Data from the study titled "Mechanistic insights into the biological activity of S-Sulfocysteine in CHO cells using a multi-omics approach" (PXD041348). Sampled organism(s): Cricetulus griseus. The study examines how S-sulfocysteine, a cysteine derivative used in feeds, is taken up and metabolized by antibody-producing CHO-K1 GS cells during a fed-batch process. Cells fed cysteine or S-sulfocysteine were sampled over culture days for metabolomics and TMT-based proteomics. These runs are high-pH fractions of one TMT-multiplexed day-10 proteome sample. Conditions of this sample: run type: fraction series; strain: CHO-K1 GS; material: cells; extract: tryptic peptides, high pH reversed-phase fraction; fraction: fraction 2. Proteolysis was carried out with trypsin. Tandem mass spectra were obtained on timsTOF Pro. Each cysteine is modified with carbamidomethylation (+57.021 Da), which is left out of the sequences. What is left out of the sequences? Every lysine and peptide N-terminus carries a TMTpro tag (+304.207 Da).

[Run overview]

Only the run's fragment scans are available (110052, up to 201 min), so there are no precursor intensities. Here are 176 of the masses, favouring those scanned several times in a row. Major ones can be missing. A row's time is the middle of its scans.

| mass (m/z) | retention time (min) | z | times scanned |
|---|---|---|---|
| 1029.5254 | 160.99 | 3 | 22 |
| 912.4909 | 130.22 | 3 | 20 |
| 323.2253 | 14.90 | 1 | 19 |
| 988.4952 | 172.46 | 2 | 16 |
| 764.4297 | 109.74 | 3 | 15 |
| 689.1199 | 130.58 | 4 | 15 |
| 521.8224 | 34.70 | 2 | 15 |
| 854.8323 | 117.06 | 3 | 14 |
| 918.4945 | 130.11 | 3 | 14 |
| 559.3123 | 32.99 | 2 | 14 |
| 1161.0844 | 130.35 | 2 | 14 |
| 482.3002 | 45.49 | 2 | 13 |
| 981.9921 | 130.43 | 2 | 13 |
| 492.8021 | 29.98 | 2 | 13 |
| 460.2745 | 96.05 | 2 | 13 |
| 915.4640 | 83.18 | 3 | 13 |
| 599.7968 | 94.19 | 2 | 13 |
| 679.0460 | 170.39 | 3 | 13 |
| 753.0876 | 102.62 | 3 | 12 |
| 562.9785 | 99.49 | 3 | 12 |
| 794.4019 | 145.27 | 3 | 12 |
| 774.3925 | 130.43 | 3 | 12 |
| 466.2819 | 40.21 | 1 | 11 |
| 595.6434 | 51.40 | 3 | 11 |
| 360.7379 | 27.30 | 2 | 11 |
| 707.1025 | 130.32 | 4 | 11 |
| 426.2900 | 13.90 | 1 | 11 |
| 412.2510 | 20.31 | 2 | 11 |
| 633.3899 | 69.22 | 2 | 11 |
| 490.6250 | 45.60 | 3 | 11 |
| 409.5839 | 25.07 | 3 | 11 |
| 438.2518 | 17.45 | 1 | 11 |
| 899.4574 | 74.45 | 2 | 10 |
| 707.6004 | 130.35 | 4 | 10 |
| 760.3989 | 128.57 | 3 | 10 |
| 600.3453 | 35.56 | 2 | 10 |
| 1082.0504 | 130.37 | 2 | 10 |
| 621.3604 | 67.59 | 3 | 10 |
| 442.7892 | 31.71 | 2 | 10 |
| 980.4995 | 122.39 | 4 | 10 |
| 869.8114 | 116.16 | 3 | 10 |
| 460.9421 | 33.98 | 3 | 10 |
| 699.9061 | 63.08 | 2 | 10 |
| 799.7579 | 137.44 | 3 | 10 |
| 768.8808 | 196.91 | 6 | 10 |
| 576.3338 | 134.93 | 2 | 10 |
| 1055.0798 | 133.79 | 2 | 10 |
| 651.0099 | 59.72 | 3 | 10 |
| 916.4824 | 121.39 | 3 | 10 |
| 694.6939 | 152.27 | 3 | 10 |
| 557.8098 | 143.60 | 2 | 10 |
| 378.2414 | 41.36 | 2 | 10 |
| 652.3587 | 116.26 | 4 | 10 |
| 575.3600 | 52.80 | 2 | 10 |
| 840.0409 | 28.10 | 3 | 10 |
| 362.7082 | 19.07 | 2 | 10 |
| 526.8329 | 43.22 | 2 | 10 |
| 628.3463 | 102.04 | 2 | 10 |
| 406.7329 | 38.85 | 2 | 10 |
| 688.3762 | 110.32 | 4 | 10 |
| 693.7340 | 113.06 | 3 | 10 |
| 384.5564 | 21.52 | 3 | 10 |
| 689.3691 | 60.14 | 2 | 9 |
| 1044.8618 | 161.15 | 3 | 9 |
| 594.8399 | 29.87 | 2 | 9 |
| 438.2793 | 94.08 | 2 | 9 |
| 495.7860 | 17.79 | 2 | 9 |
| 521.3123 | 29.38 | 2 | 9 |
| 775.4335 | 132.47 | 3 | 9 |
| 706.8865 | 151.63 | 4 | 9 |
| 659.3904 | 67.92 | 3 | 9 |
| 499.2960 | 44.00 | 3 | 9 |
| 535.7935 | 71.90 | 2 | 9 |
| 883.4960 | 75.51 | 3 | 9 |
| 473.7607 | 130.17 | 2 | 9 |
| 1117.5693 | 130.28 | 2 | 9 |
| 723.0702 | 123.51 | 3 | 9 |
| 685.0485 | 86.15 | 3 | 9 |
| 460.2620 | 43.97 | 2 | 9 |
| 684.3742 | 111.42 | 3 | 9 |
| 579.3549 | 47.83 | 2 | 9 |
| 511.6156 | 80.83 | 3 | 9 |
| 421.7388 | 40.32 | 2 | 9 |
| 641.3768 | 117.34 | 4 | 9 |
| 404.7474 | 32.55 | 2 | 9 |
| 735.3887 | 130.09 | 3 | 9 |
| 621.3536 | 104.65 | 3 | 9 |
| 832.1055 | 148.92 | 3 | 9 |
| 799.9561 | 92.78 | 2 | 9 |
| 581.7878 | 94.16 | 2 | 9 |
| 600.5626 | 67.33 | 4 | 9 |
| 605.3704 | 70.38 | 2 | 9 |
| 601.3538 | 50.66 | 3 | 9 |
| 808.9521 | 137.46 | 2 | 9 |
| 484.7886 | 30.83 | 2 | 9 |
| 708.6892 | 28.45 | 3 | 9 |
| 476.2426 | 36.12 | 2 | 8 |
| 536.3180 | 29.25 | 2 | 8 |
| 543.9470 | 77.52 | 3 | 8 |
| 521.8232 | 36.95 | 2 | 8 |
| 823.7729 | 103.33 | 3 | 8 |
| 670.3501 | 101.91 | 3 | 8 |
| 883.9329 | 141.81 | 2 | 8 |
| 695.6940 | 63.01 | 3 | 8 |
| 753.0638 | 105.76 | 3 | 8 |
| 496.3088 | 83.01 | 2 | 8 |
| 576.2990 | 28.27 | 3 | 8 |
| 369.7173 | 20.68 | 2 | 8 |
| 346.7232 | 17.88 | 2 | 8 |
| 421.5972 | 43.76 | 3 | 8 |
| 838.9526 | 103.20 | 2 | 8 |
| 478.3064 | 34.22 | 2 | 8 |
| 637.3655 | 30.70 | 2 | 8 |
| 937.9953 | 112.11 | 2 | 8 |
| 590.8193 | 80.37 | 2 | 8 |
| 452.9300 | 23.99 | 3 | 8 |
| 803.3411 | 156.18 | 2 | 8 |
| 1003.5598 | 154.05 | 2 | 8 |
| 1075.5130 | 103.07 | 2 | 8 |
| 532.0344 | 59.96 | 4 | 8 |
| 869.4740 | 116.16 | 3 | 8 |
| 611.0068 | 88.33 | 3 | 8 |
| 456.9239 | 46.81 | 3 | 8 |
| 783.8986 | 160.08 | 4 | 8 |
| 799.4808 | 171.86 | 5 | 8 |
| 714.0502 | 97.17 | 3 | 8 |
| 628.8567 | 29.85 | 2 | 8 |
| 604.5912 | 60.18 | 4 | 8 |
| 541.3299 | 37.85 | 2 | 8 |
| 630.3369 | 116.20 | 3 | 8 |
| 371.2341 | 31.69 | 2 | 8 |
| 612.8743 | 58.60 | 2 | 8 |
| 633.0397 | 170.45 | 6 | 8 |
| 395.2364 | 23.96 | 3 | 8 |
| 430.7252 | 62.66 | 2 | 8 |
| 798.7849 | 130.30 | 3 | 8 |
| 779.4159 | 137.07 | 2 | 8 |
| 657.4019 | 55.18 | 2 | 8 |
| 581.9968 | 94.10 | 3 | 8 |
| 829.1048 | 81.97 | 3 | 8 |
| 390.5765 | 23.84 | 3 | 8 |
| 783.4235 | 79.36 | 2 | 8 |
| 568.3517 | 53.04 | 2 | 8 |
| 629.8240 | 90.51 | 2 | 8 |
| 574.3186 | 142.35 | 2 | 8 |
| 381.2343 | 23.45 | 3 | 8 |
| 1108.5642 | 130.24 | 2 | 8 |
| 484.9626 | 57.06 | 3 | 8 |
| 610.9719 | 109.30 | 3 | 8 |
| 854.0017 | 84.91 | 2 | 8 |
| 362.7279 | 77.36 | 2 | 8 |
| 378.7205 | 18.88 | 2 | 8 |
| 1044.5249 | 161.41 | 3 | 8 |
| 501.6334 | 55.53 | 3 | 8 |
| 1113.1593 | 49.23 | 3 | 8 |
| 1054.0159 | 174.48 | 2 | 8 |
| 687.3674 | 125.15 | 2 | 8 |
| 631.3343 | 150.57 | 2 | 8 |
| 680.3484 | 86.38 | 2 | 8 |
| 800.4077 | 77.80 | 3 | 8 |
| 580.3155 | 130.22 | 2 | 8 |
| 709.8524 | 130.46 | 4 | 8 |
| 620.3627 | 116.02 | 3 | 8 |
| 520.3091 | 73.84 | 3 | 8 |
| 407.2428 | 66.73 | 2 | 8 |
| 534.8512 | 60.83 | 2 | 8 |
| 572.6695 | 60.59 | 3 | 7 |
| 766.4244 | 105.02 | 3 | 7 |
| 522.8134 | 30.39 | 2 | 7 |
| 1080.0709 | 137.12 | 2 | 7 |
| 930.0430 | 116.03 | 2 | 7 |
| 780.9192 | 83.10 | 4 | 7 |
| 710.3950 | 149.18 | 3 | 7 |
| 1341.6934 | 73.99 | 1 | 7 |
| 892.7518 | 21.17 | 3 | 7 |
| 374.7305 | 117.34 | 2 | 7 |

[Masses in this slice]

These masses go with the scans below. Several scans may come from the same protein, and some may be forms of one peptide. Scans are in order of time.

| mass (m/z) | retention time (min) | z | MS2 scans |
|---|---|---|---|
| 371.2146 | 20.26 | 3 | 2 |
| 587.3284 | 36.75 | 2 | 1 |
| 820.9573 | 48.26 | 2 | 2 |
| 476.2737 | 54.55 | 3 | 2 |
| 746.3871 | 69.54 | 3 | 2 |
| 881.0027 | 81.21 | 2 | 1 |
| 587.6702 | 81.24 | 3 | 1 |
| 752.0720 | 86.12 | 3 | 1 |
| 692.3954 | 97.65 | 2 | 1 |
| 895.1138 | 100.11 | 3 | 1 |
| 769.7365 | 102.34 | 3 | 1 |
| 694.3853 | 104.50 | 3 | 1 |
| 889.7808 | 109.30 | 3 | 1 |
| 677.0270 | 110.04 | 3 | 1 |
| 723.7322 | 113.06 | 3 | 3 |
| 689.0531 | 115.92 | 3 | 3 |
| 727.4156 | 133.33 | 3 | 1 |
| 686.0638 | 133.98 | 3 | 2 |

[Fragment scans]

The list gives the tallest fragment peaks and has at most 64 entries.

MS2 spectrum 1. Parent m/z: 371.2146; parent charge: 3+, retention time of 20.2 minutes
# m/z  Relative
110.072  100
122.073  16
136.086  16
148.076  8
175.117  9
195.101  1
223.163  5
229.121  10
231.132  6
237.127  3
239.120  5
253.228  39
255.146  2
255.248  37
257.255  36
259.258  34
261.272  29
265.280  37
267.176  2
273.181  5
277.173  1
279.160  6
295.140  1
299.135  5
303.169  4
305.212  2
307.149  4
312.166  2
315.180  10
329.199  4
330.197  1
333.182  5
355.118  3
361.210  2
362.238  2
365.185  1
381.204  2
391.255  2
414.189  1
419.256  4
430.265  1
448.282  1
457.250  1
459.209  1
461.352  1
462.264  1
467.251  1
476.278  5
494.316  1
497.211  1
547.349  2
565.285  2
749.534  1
Suggested sequence: GGGVAHGPR (prob. 85%)
Fragment annotation: imm(H) (110.072), y1 (175.117), y2-NH3 (255.146), intact tag (305.212), y3-NH3 (312.166), y3 (329.199), b1 (362.238), a2 (391.255), b2 (419.256), a3 (448.282), b3 (476.278)

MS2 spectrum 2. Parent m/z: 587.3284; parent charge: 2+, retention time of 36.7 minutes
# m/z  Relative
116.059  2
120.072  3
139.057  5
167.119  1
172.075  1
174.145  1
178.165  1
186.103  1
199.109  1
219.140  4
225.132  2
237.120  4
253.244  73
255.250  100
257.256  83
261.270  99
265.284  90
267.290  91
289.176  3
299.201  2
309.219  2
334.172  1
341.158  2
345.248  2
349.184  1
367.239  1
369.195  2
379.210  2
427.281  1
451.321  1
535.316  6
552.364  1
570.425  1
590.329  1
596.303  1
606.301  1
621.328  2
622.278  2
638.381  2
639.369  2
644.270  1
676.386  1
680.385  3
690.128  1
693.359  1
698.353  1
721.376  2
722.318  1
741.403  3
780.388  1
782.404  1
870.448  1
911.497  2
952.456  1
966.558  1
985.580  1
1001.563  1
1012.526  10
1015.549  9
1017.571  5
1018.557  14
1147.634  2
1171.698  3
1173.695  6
Suggested sequence: unidentified

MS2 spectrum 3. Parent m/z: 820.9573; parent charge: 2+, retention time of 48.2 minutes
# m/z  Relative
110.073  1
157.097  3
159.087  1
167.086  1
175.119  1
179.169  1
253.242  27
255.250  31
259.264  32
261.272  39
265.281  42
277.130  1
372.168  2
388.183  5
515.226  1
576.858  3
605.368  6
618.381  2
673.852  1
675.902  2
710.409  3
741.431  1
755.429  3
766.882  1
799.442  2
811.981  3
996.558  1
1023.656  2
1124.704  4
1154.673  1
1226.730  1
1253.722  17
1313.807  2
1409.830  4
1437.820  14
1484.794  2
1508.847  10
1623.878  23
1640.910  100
Suggested sequence: KAGGTETPSAN (prob. 85%)
Fragment annotation: y4 (388.183), b6++ (576.858), b8++ (675.902), b9-H2O++ (710.409), b5 (1023.656), b7 (1253.722), a9 (1409.830), b9 (1437.820), b10 (1508.847), precursor (1640.910)

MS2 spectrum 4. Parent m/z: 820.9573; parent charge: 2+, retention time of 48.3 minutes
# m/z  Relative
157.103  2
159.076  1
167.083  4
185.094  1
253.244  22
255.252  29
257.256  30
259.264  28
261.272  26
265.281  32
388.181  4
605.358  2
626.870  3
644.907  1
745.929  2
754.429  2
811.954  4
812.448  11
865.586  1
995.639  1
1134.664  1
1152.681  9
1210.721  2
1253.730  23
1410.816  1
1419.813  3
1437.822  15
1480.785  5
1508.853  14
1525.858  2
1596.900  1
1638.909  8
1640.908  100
The same precursor as scan 3 and at about the same time. Recurring here: that scan's b7, b9, b10 and y4.
Suggested sequence: KAGGTETPSAN (prob. 99%)
Fragment annotation: y4 (388.181), b10-H2O++ (745.929), precursor-H2O++ (811.954), precursor-NH3++ (812.448), b6-H2O (1134.664), b6 (1152.681), b7 (1253.730), b9-H2O (1419.813), b9 (1437.822), b10 (1508.853), precursor (1640.908)

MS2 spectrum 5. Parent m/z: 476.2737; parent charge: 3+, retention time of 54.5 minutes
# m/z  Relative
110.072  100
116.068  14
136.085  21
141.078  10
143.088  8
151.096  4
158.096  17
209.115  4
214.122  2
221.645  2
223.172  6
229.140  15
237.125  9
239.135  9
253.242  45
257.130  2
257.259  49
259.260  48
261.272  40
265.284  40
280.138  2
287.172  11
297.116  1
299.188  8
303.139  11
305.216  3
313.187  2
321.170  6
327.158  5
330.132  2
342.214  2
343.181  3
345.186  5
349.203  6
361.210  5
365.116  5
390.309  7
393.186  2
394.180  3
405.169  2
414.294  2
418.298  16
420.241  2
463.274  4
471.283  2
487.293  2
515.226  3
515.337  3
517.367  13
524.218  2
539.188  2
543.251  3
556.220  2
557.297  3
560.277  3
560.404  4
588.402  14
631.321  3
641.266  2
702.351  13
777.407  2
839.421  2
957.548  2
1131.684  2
Suggested sequence: IVAHAANVDGR (prob. 99%)
Fragment annotation: imm(H) (110.072), internal AHA (280.138), intact tag (305.216), a1 (390.309), internal HAAN (394.180), b1 (418.298), b2 (517.367), y5-NH3 (543.251), y5 (560.277), a3 (560.404), b3 (588.402), y6 (631.321), y7 (702.351), y8 (839.421)

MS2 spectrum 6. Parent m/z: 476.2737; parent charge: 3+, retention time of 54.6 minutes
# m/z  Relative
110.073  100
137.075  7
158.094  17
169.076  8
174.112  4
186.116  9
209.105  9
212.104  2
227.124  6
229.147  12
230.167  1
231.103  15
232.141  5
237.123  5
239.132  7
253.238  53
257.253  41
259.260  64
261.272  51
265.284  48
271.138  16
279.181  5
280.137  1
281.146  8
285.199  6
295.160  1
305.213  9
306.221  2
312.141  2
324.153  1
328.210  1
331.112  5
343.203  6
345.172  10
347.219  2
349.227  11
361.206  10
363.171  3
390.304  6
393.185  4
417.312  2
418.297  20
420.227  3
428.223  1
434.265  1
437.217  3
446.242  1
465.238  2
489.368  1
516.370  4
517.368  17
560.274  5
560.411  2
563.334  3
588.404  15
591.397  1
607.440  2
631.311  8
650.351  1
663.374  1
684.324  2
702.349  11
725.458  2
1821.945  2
Same precursor as scan 5 and at about the same time. Shared peaks include scan 5's b1, b2, b3, y5, y6 and y7.
Suggested sequence: IVAHAANVDGR (prob. 99%)
Fragment annotation: imm(H) (110.073), y1-NH3 (158.094), y2 (232.141), internal AHA (280.137), intact tag (305.213), a1 (390.304), b1 (418.297), y4-H2O (428.223), b6++ (434.265), y4 (446.242), a2 (489.368), b2 (517.368), y5 (560.274), a3 (560.411), b3 (588.404), y6 (631.311), y7 (702.349), b4 (725.458)

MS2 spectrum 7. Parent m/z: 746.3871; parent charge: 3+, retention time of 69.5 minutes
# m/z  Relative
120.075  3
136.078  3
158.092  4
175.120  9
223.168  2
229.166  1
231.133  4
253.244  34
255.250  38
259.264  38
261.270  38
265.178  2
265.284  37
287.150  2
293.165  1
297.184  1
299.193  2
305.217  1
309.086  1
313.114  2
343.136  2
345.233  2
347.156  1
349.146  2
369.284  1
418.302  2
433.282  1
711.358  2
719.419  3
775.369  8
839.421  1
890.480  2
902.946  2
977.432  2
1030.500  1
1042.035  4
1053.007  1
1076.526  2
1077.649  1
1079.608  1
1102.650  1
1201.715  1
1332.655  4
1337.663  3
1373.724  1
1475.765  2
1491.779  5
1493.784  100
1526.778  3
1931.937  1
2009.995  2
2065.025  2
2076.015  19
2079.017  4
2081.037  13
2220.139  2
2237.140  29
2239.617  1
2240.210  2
Suggested sequence: QYDQFGDDKSQAAR (prob. 90%)
Fragment annotation: imm(Y) (136.078), y1-NH3 (158.092), y1 (175.120), b3 (711.358), b4 (839.421), y13++ (902.946), y7 (1079.608), y11 (1526.778), precursor (2237.140)

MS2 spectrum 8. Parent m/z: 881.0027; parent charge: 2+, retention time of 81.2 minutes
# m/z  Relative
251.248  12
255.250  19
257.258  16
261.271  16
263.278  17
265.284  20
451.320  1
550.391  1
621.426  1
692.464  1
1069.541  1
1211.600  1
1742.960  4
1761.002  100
Suggested sequence: GYTSEQVAAVK (prob. 90%)
Fragment annotation: y1 (451.320), y2 (550.391), y3 (621.426), y4 (692.464), b7 (1069.541), precursor (1761.002)

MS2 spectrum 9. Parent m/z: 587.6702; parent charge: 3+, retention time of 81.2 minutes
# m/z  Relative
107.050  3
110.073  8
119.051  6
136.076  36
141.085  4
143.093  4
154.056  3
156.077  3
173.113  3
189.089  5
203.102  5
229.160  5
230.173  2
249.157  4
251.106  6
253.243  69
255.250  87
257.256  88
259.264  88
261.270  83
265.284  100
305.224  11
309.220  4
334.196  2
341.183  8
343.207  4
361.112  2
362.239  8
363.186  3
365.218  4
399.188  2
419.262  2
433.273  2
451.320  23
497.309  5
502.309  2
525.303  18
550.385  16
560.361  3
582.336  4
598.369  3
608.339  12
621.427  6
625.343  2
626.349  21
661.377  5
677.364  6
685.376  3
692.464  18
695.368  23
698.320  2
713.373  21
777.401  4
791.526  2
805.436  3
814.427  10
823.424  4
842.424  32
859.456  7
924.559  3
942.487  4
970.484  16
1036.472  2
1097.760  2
Same neutral mass as scan 8, in a different charge state and at about the same time. The peaks in common include that scan's y1, y2, y3 and y4.
Suggested sequence: GYTSEQVAAVK (prob. 99%)
Fragment annotation: imm(Y) (136.076), b1 (362.239), y1 (451.320), a2 (497.309), b2 (525.303), y2 (550.385), b3-H2O (608.339), y3 (621.427), b3 (626.349), y4 (692.464), b4-H2O (695.368), b4 (713.373), y5 (791.526), a5 (814.427), b5 (842.424), a6 (942.487), b6 (970.484)

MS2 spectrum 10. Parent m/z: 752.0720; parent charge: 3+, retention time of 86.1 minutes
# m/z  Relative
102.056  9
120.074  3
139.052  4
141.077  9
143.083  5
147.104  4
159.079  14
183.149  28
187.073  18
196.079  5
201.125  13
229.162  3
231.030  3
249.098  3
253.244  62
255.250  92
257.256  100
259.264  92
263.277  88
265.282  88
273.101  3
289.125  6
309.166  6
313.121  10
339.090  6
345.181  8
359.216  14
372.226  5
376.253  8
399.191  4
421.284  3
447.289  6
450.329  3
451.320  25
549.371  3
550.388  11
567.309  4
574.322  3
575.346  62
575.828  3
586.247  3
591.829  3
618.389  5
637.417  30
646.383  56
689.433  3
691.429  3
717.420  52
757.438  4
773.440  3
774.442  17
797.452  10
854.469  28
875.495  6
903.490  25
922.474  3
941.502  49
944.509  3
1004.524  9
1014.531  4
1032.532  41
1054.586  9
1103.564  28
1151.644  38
Suggested sequence: AAQAAGEEAPLSGCSVK (prob. 99%)
Fragment annotation: imm(E) (102.056), b1 (376.253), b2 (447.289), y1 (451.320), y2 (550.388), b3 (575.346), a4 (618.389), y3 (637.417), b4 (646.383), b5 (717.420), b6 (774.442), y4 (797.452), y5 (854.469), a7 (875.495), b7 (903.490), y6 (941.502), b8 (1032.532), y7 (1054.586), b9 (1103.564), y8 (1151.644)

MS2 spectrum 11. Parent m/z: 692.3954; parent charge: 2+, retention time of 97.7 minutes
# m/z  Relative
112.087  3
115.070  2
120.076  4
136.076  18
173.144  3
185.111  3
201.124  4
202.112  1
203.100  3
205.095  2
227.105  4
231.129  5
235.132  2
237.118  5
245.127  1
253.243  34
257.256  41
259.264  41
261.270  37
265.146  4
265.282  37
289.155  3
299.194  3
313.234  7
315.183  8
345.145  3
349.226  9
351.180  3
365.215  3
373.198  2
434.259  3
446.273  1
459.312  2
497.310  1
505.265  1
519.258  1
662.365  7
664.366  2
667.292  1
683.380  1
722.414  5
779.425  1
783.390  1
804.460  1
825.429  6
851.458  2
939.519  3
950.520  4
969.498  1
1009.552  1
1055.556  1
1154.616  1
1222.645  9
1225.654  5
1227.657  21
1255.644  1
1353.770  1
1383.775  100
Suggested sequence: EVEYIALSR (prob. 90%)
Fragment annotation: imm(R-NH3) (112.087), imm(Y) (136.076), y2-NH3 (245.127), b1 (434.259), y4 (446.273), b3 (662.365), precursor-H2O++ (683.380), y6 (722.414), b4 (825.429), y7 (851.458), y8 (950.520), b6 (1009.552), precursor (1383.775)

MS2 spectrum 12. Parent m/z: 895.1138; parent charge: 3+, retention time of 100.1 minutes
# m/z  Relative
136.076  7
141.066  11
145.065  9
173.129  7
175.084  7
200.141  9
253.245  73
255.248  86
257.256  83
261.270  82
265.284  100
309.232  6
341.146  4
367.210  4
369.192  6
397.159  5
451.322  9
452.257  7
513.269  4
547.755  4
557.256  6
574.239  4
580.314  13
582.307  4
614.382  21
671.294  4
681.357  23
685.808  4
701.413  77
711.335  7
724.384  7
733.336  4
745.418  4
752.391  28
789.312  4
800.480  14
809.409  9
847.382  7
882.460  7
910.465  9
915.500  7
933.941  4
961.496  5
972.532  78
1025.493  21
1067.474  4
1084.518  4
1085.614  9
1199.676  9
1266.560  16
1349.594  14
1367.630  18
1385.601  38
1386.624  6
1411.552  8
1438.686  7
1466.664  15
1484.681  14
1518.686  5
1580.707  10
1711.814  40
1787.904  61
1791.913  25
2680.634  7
Suggested sequence: M(+15.99)QTAGTDSGDTVNIGDVSYK (prob. 99%)
Fragment annotation: imm(Y) (136.076), y1 (451.322), b1 (452.257), b2 (580.314), y2 (614.382), b3 (681.357), y3 (701.413), b5-CH4SO (745.418), b4 (752.391), y4 (800.480), b5 (809.409), b6 (910.465), y5 (915.500), b7-CH4SO (961.496), y6 (972.532), b7 (1025.493), y7 (1085.614), y8 (1199.676), b10-H2O (1266.560), b11-H2O (1367.630), b11 (1385.601), b12-H2O (1466.664), b12 (1484.681), b13-H2O (1580.707), b14 (1711.814)

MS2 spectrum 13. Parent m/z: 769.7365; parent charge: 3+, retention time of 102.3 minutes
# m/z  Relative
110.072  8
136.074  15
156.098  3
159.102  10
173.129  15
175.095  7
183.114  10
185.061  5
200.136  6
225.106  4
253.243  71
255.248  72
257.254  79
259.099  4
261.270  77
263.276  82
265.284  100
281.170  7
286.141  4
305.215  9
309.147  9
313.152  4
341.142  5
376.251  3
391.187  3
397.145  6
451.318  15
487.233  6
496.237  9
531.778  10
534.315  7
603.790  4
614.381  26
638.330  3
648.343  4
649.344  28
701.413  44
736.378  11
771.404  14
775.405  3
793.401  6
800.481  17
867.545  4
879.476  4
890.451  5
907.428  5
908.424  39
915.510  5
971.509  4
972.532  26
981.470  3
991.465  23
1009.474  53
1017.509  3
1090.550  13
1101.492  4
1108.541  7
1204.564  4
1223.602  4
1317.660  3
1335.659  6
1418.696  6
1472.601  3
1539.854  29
Compared with scan 12, the neutral mass is about 376.13 Da lighter. Shared peaks include scan 12's y1, y2, y3, y4, y5 and y6. Shifted by that mass: that scan's b4 to 376.251 (b1 here), b11 to 1009.474 (b8 here), b12 to 1108.541 (b9 here), b14 to 1335.659 (b11 here).
Suggested sequence: AGTDSGDTVNIGDVSYK (prob. 99%)
Fragment annotation: imm(Y) (136.074), internal IGD (286.141), intact tag (305.215), b1 (376.251), y1 (451.318), b3 (534.315), y2 (614.381), b4 (649.344), y3 (701.413), b5 (736.378), b6 (793.401), y4 (800.481), b7 (908.424), y5 (915.510), y6 (972.532), b8-H2O (991.465), b8 (1009.474), b9 (1108.541), b10-H2O (1204.564), b11-H2O (1317.660), b11 (1335.659)

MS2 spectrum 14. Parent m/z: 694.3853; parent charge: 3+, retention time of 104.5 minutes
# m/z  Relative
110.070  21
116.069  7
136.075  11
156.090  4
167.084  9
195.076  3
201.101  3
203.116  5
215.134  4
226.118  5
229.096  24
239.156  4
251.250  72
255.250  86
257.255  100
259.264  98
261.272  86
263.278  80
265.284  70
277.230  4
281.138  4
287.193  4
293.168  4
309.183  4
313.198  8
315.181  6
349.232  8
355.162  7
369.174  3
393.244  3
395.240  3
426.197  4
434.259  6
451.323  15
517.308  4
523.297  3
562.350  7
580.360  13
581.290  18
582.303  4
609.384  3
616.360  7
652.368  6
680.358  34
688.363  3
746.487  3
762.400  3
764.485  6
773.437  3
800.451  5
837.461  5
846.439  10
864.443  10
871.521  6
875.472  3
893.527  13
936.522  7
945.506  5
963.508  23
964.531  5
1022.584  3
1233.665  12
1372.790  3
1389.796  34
Suggested sequence: EM(+15.99)VPSVPQEALEK (prob. 99%)
Fragment annotation: b1 (434.259), y1 (451.323), y2-H2O (562.350), y2 (580.360), b2 (581.290), b3-CH4SO (616.360), a3 (652.368), b3 (680.358), y4 (764.485), b5-H2O (846.439), b5 (864.443), y5 (893.527), b6-H2O (945.506), b6 (963.508)

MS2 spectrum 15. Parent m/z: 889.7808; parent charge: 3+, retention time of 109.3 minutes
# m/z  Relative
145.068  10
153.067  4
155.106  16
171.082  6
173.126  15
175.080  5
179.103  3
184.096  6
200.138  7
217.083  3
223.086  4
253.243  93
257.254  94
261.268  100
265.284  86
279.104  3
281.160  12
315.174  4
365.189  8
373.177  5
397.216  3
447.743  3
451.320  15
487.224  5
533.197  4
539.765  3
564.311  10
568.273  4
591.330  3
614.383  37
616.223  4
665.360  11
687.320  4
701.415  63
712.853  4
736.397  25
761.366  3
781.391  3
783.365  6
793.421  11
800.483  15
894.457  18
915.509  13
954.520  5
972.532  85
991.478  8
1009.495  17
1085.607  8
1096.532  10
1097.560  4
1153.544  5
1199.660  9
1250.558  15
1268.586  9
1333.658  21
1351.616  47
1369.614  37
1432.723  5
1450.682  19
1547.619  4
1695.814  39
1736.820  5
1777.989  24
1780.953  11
Compared with scan 12, the neutral mass is about 16.00 Da lighter. Shared peaks include that scan's y1, y2, y3, y4, y5, y6, y7 and y8. Moved by the same mass: that scan's b2 to 564.311, b3 to 665.360, b4 to 736.397, b5 to 793.421, b6 to 894.457.
Suggested sequence: MQTAGTDSGDTVNIGDVSYK (prob. 99%)
Fragment annotation: internal TD (217.083), y1 (451.320), b2 (564.311), y8-H2O++ (591.330), y2 (614.383), b3 (665.360), y3 (701.415), b4 (736.397), b5 (793.421), y4 (800.483), b6 (894.457), y5 (915.509), y6-H2O (954.520), y6 (972.532), b7-H2O (991.478), b7 (1009.495), y7 (1085.607), b8 (1096.532), b9 (1153.544), y8 (1199.660), b10-H2O (1250.558), b10 (1268.586), b11-H2O (1351.616), b11 (1369.614), b12-H2O (1450.682), b14 (1695.814)

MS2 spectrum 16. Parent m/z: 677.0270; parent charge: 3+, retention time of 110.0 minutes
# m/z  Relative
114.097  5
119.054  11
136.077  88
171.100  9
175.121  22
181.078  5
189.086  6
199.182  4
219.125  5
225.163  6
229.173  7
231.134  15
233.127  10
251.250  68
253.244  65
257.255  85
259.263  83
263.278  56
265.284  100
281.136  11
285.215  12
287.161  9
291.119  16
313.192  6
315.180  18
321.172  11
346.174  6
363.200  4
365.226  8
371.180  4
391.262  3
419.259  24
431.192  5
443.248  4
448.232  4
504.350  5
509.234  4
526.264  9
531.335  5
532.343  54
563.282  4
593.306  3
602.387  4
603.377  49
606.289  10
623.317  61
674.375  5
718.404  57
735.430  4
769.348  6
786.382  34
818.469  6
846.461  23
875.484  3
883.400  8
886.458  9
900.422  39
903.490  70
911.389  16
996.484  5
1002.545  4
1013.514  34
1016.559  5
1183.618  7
Suggested sequence: NLADQGIINYPYSTR (prob. 99%)
Fragment annotation: imm(Y) (136.077), y1 (175.121), internal ST (189.086), y3-NH3 (346.174), y3 (363.200), a1 (391.262), b1 (419.259), a2 (504.350), y4-NH3 (509.234), y4 (526.264), b2 (532.343), b3 (603.377), y5-NH3 (606.289), y5 (623.317), b4 (718.404), y6-NH3 (769.348), y6 (786.382), a5 (818.469), b5 (846.461), y7-NH3 (883.400), b6-NH3 (886.458), y7 (900.422), b6 (903.490), y8-NH3 (996.484), y8 (1013.514), b7 (1016.559), y10 (1183.618)

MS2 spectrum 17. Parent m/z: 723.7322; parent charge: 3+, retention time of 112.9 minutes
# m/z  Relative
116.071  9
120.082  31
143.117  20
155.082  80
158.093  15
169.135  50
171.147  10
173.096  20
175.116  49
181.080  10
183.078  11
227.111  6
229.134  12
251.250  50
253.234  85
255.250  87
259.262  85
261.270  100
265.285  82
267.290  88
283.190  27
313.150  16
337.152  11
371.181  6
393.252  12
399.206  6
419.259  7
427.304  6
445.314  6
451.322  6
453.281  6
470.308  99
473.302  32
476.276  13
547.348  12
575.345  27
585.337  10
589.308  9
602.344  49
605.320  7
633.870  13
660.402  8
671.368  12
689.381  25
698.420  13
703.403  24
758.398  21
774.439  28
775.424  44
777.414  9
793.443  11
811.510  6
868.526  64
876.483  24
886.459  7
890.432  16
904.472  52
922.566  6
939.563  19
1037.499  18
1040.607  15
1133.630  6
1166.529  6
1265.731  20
Suggested sequence: PAESSQPGATAGLLDPVVR (prob. 99%)
Fragment annotation: y1-NH3 (158.093), y1 (175.116), internal SQP (313.150), a2 (445.314), y4-NH3 (453.281), y4 (470.308), b2 (473.302), y5 (585.337), b3 (602.344), b4-H2O (671.368), b4 (689.381), y6 (698.420), b5-H2O (758.398), y16-H2O++ (775.424), y7 (811.510), y8 (868.526), b6-H2O (886.459), b6 (904.472), y9 (939.563), y10 (1040.607), y13 (1265.731)

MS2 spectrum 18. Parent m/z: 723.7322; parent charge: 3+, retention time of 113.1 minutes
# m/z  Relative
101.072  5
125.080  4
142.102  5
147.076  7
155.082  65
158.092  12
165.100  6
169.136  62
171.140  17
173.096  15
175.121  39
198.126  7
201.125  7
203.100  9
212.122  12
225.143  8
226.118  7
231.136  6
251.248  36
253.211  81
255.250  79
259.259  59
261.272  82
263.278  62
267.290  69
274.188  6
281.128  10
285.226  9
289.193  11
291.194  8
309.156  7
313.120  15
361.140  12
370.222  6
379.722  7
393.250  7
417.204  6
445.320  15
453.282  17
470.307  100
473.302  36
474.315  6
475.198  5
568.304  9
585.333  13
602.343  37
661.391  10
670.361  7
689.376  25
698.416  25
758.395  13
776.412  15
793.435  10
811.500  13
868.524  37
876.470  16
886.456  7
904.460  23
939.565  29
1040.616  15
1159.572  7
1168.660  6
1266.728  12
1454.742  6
Same precursor as scan 17 and at about the same time. Shared peaks include scan 17's y1, y4, y5, y6, y7, y8, y9 and y10.
Suggested sequence: PAESSQPGATAGLLDPVVR (prob. 99%)
Fragment annotation: imm(Q) (101.072), y1-NH3 (158.092), y1 (175.121), internal PGA (226.118), y2 (274.188), y4-NH3 (453.282), y4 (470.307), b2 (473.302), y5-NH3 (568.304), y5 (585.333), b3 (602.343), b4 (689.376), y6 (698.416), b5-H2O (758.395), b5 (776.412), y7 (811.500), y8 (868.524), a6 (876.470), b6-H2O (886.456), b6 (904.460), y9 (939.565), y10 (1040.616), y12 (1168.660), b13-NH3 (1454.742)

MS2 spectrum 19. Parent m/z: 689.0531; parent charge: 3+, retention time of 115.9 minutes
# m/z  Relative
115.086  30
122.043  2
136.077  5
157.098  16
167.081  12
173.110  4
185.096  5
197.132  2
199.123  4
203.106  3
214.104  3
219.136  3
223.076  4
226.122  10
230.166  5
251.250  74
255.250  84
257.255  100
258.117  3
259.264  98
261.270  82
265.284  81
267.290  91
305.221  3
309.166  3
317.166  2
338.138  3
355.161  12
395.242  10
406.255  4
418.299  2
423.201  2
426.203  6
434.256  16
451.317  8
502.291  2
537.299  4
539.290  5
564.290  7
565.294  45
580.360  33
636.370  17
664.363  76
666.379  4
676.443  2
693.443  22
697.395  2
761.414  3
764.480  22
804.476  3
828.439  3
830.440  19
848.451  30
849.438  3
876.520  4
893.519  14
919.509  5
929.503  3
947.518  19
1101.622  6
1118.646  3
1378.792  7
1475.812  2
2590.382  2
Relative to scan 14, the neutral mass is about 16.00 Da lighter. Recurring here: that scan's b1, y1, y2, y4 and y5. Shifted by that mass: scan 14's b2 to 565.294, b3 to 664.363, b5 to 848.451, b6 to 947.518.
Suggested sequence: EMVPSVPQEALEK (prob. 99%)
Fragment annotation: internal PQE (355.161), a1 (406.255), b1 (434.256), y1 (451.317), y6-H2O++ (502.291), a2 (537.299), b2 (565.294), y2 (580.360), a3 (636.370), b3 (664.363), y3 (693.443), b4 (761.414), y4 (764.480), b5-H2O (830.440), b5 (848.451), y5 (893.519), b6-H2O (929.503), b6 (947.518)

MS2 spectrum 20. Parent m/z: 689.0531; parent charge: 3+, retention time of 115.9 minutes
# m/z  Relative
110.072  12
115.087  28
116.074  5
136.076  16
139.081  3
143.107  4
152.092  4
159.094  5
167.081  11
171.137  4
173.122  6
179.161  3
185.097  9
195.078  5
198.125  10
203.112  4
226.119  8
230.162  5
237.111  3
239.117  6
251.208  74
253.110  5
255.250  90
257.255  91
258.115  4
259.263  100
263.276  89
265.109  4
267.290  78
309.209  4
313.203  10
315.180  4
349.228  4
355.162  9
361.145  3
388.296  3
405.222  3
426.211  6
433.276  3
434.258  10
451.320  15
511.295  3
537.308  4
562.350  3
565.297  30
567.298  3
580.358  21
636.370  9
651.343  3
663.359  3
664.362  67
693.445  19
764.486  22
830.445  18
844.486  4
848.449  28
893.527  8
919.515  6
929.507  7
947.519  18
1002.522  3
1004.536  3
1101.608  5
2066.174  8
Same precursor as scan 19 and at about the same time. Recurring here: scan 19's b3, b5, b6, y1, y2, y3, y4 and y5.
Suggested sequence: EMVPSVPQEALEK (prob. 99%)
Fragment annotation: internal PQE (355.162), b1 (434.258), y1 (451.320), y6++ (511.295), a2 (537.308), y2-H2O (562.350), b2 (565.297), y2 (580.358), a3 (636.370), b3 (664.362), y3 (693.445), y4 (764.486), b5-H2O (830.445), b5 (848.449), y5 (893.527), b6-H2O (929.507), b6 (947.519), y7-NH3 (1101.608)

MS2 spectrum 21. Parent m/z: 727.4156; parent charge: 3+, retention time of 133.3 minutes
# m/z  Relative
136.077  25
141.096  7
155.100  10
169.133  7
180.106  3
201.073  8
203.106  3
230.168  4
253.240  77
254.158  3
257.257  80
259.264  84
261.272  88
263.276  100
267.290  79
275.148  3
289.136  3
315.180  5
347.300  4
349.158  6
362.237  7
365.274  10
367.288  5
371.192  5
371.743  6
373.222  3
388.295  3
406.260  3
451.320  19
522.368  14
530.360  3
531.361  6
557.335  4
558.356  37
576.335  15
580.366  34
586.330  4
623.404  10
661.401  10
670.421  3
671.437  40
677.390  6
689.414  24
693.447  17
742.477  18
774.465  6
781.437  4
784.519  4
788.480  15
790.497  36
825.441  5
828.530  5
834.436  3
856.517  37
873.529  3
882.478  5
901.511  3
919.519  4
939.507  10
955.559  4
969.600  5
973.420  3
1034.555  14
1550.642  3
Suggested sequence: GPVLANIEEYPIEK (prob. 99%)
Fragment annotation: imm(Y) (136.077), b1 (362.237), y1 (451.320), a3 (530.360), b3 (558.356), y2 (580.366), b4 (671.437), y3 (693.447), b5 (742.477), y4 (790.497), a6 (828.530), b6 (856.517), y13-NH3++ (901.511), b7 (969.600)
Probable co-eluting peptide: GVDIVMDPLGGSDTAK [z=3] - y3 (623.404), b4 (689.414), b5 (788.480), y6 (882.478), b6 (919.519), y7 (939.507), b7 (1034.555)

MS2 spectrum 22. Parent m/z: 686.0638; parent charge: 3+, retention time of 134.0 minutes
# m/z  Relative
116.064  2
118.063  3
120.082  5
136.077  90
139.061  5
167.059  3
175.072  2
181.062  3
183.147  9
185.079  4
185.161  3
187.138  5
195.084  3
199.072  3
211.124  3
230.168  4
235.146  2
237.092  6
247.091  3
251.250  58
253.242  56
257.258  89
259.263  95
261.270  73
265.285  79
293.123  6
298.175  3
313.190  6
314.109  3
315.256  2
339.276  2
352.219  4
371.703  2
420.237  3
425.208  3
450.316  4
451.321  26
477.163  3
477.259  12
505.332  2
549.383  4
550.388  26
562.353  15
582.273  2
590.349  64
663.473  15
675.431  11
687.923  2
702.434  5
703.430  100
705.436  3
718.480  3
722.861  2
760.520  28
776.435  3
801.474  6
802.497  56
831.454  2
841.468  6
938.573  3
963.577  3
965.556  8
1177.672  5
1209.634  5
Suggested sequence: DGLIVYEDSPLVK (prob. 99%)
Fragment annotation: imm(Y) (136.077), internal SPL (298.175), b1 (420.237), y1 (451.321), b2 (477.259), y2 (550.388), a3 (562.353), b3 (590.349), y3 (663.473), a4 (675.431), b4 (703.430), y4 (760.520), b5 (802.497), b6 (965.556), b8 (1209.634)

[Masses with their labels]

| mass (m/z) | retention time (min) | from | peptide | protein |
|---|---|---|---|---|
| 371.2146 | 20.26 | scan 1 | GGGVAHGPR | Mrpl4 |
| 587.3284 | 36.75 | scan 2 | unknown | - |
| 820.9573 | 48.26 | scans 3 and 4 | KAGGTETPSAN | Dnajb12 |
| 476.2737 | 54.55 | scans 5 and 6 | IVAHAANVDGR | Vwa8 |
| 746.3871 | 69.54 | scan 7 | QYDQFGDDKSQAAR | Dnajb12 |
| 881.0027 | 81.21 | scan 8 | GYTSEQVAAVK | Dnajb12 |
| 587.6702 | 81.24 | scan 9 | GYTSEQVAAVK | Dnajb12 |
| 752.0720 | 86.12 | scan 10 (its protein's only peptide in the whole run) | AAQAAGEEAPLSGCSVK | Rhod (rests on one peptide) |
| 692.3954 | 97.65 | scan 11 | EVEYIALSR | Vwa8 |
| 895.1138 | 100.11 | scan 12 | M(+15.99)QTAGTDSGDTVNIGDVSYK | Vwa8 |
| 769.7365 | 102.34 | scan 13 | AGTDSGDTVNIGDVSYK | Vwa8 |
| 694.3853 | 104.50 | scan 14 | EM(+15.99)VPSVPQEALEK | Vwa8 |
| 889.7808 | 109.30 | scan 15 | MQTAGTDSGDTVNIGDVSYK | Vwa8 |
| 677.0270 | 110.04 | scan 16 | NLADQGIINYPYSTR | Vwa8 |
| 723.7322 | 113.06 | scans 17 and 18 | PAESSQPGATAGLLDPVVR | Mrpl4 |
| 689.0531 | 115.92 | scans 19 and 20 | EMVPSVPQEALEK | Vwa8 |
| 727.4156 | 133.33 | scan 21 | GPVLANIEEYPIEK | Vwa8 |
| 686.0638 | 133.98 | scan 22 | DGLIVYEDSPLVK | Vwa8 |

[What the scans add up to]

- Scans 1, 17 and 18: 2 peptides of Large ribosomal subunit protein uL4m (Mrpl4, G3H6D5). These scans cover residues 31-49 and 148-156 of its 294 residues.
- Scans 3, 4, 7, 8 and 9: 3 peptides of DnaJ homolog subfamily B member 12 isoform X2 (Dnajb12, A0A9J7EWE0). These scans cover residues 73-83, 94-104 and 170-183 of its 378 residues.
- Scans 5, 6, 11, 12, 13, 14, 15, 16, 19, 20, 21 and 22: 8 peptides of von Willebrand factor A domain-containing protein 8 (Vwa8, G3HGT4). These scans cover residues 46-65, 129-137, 621-633, 823-835, 876-886, 963-977 and 1075-1088 of its 1905 residues.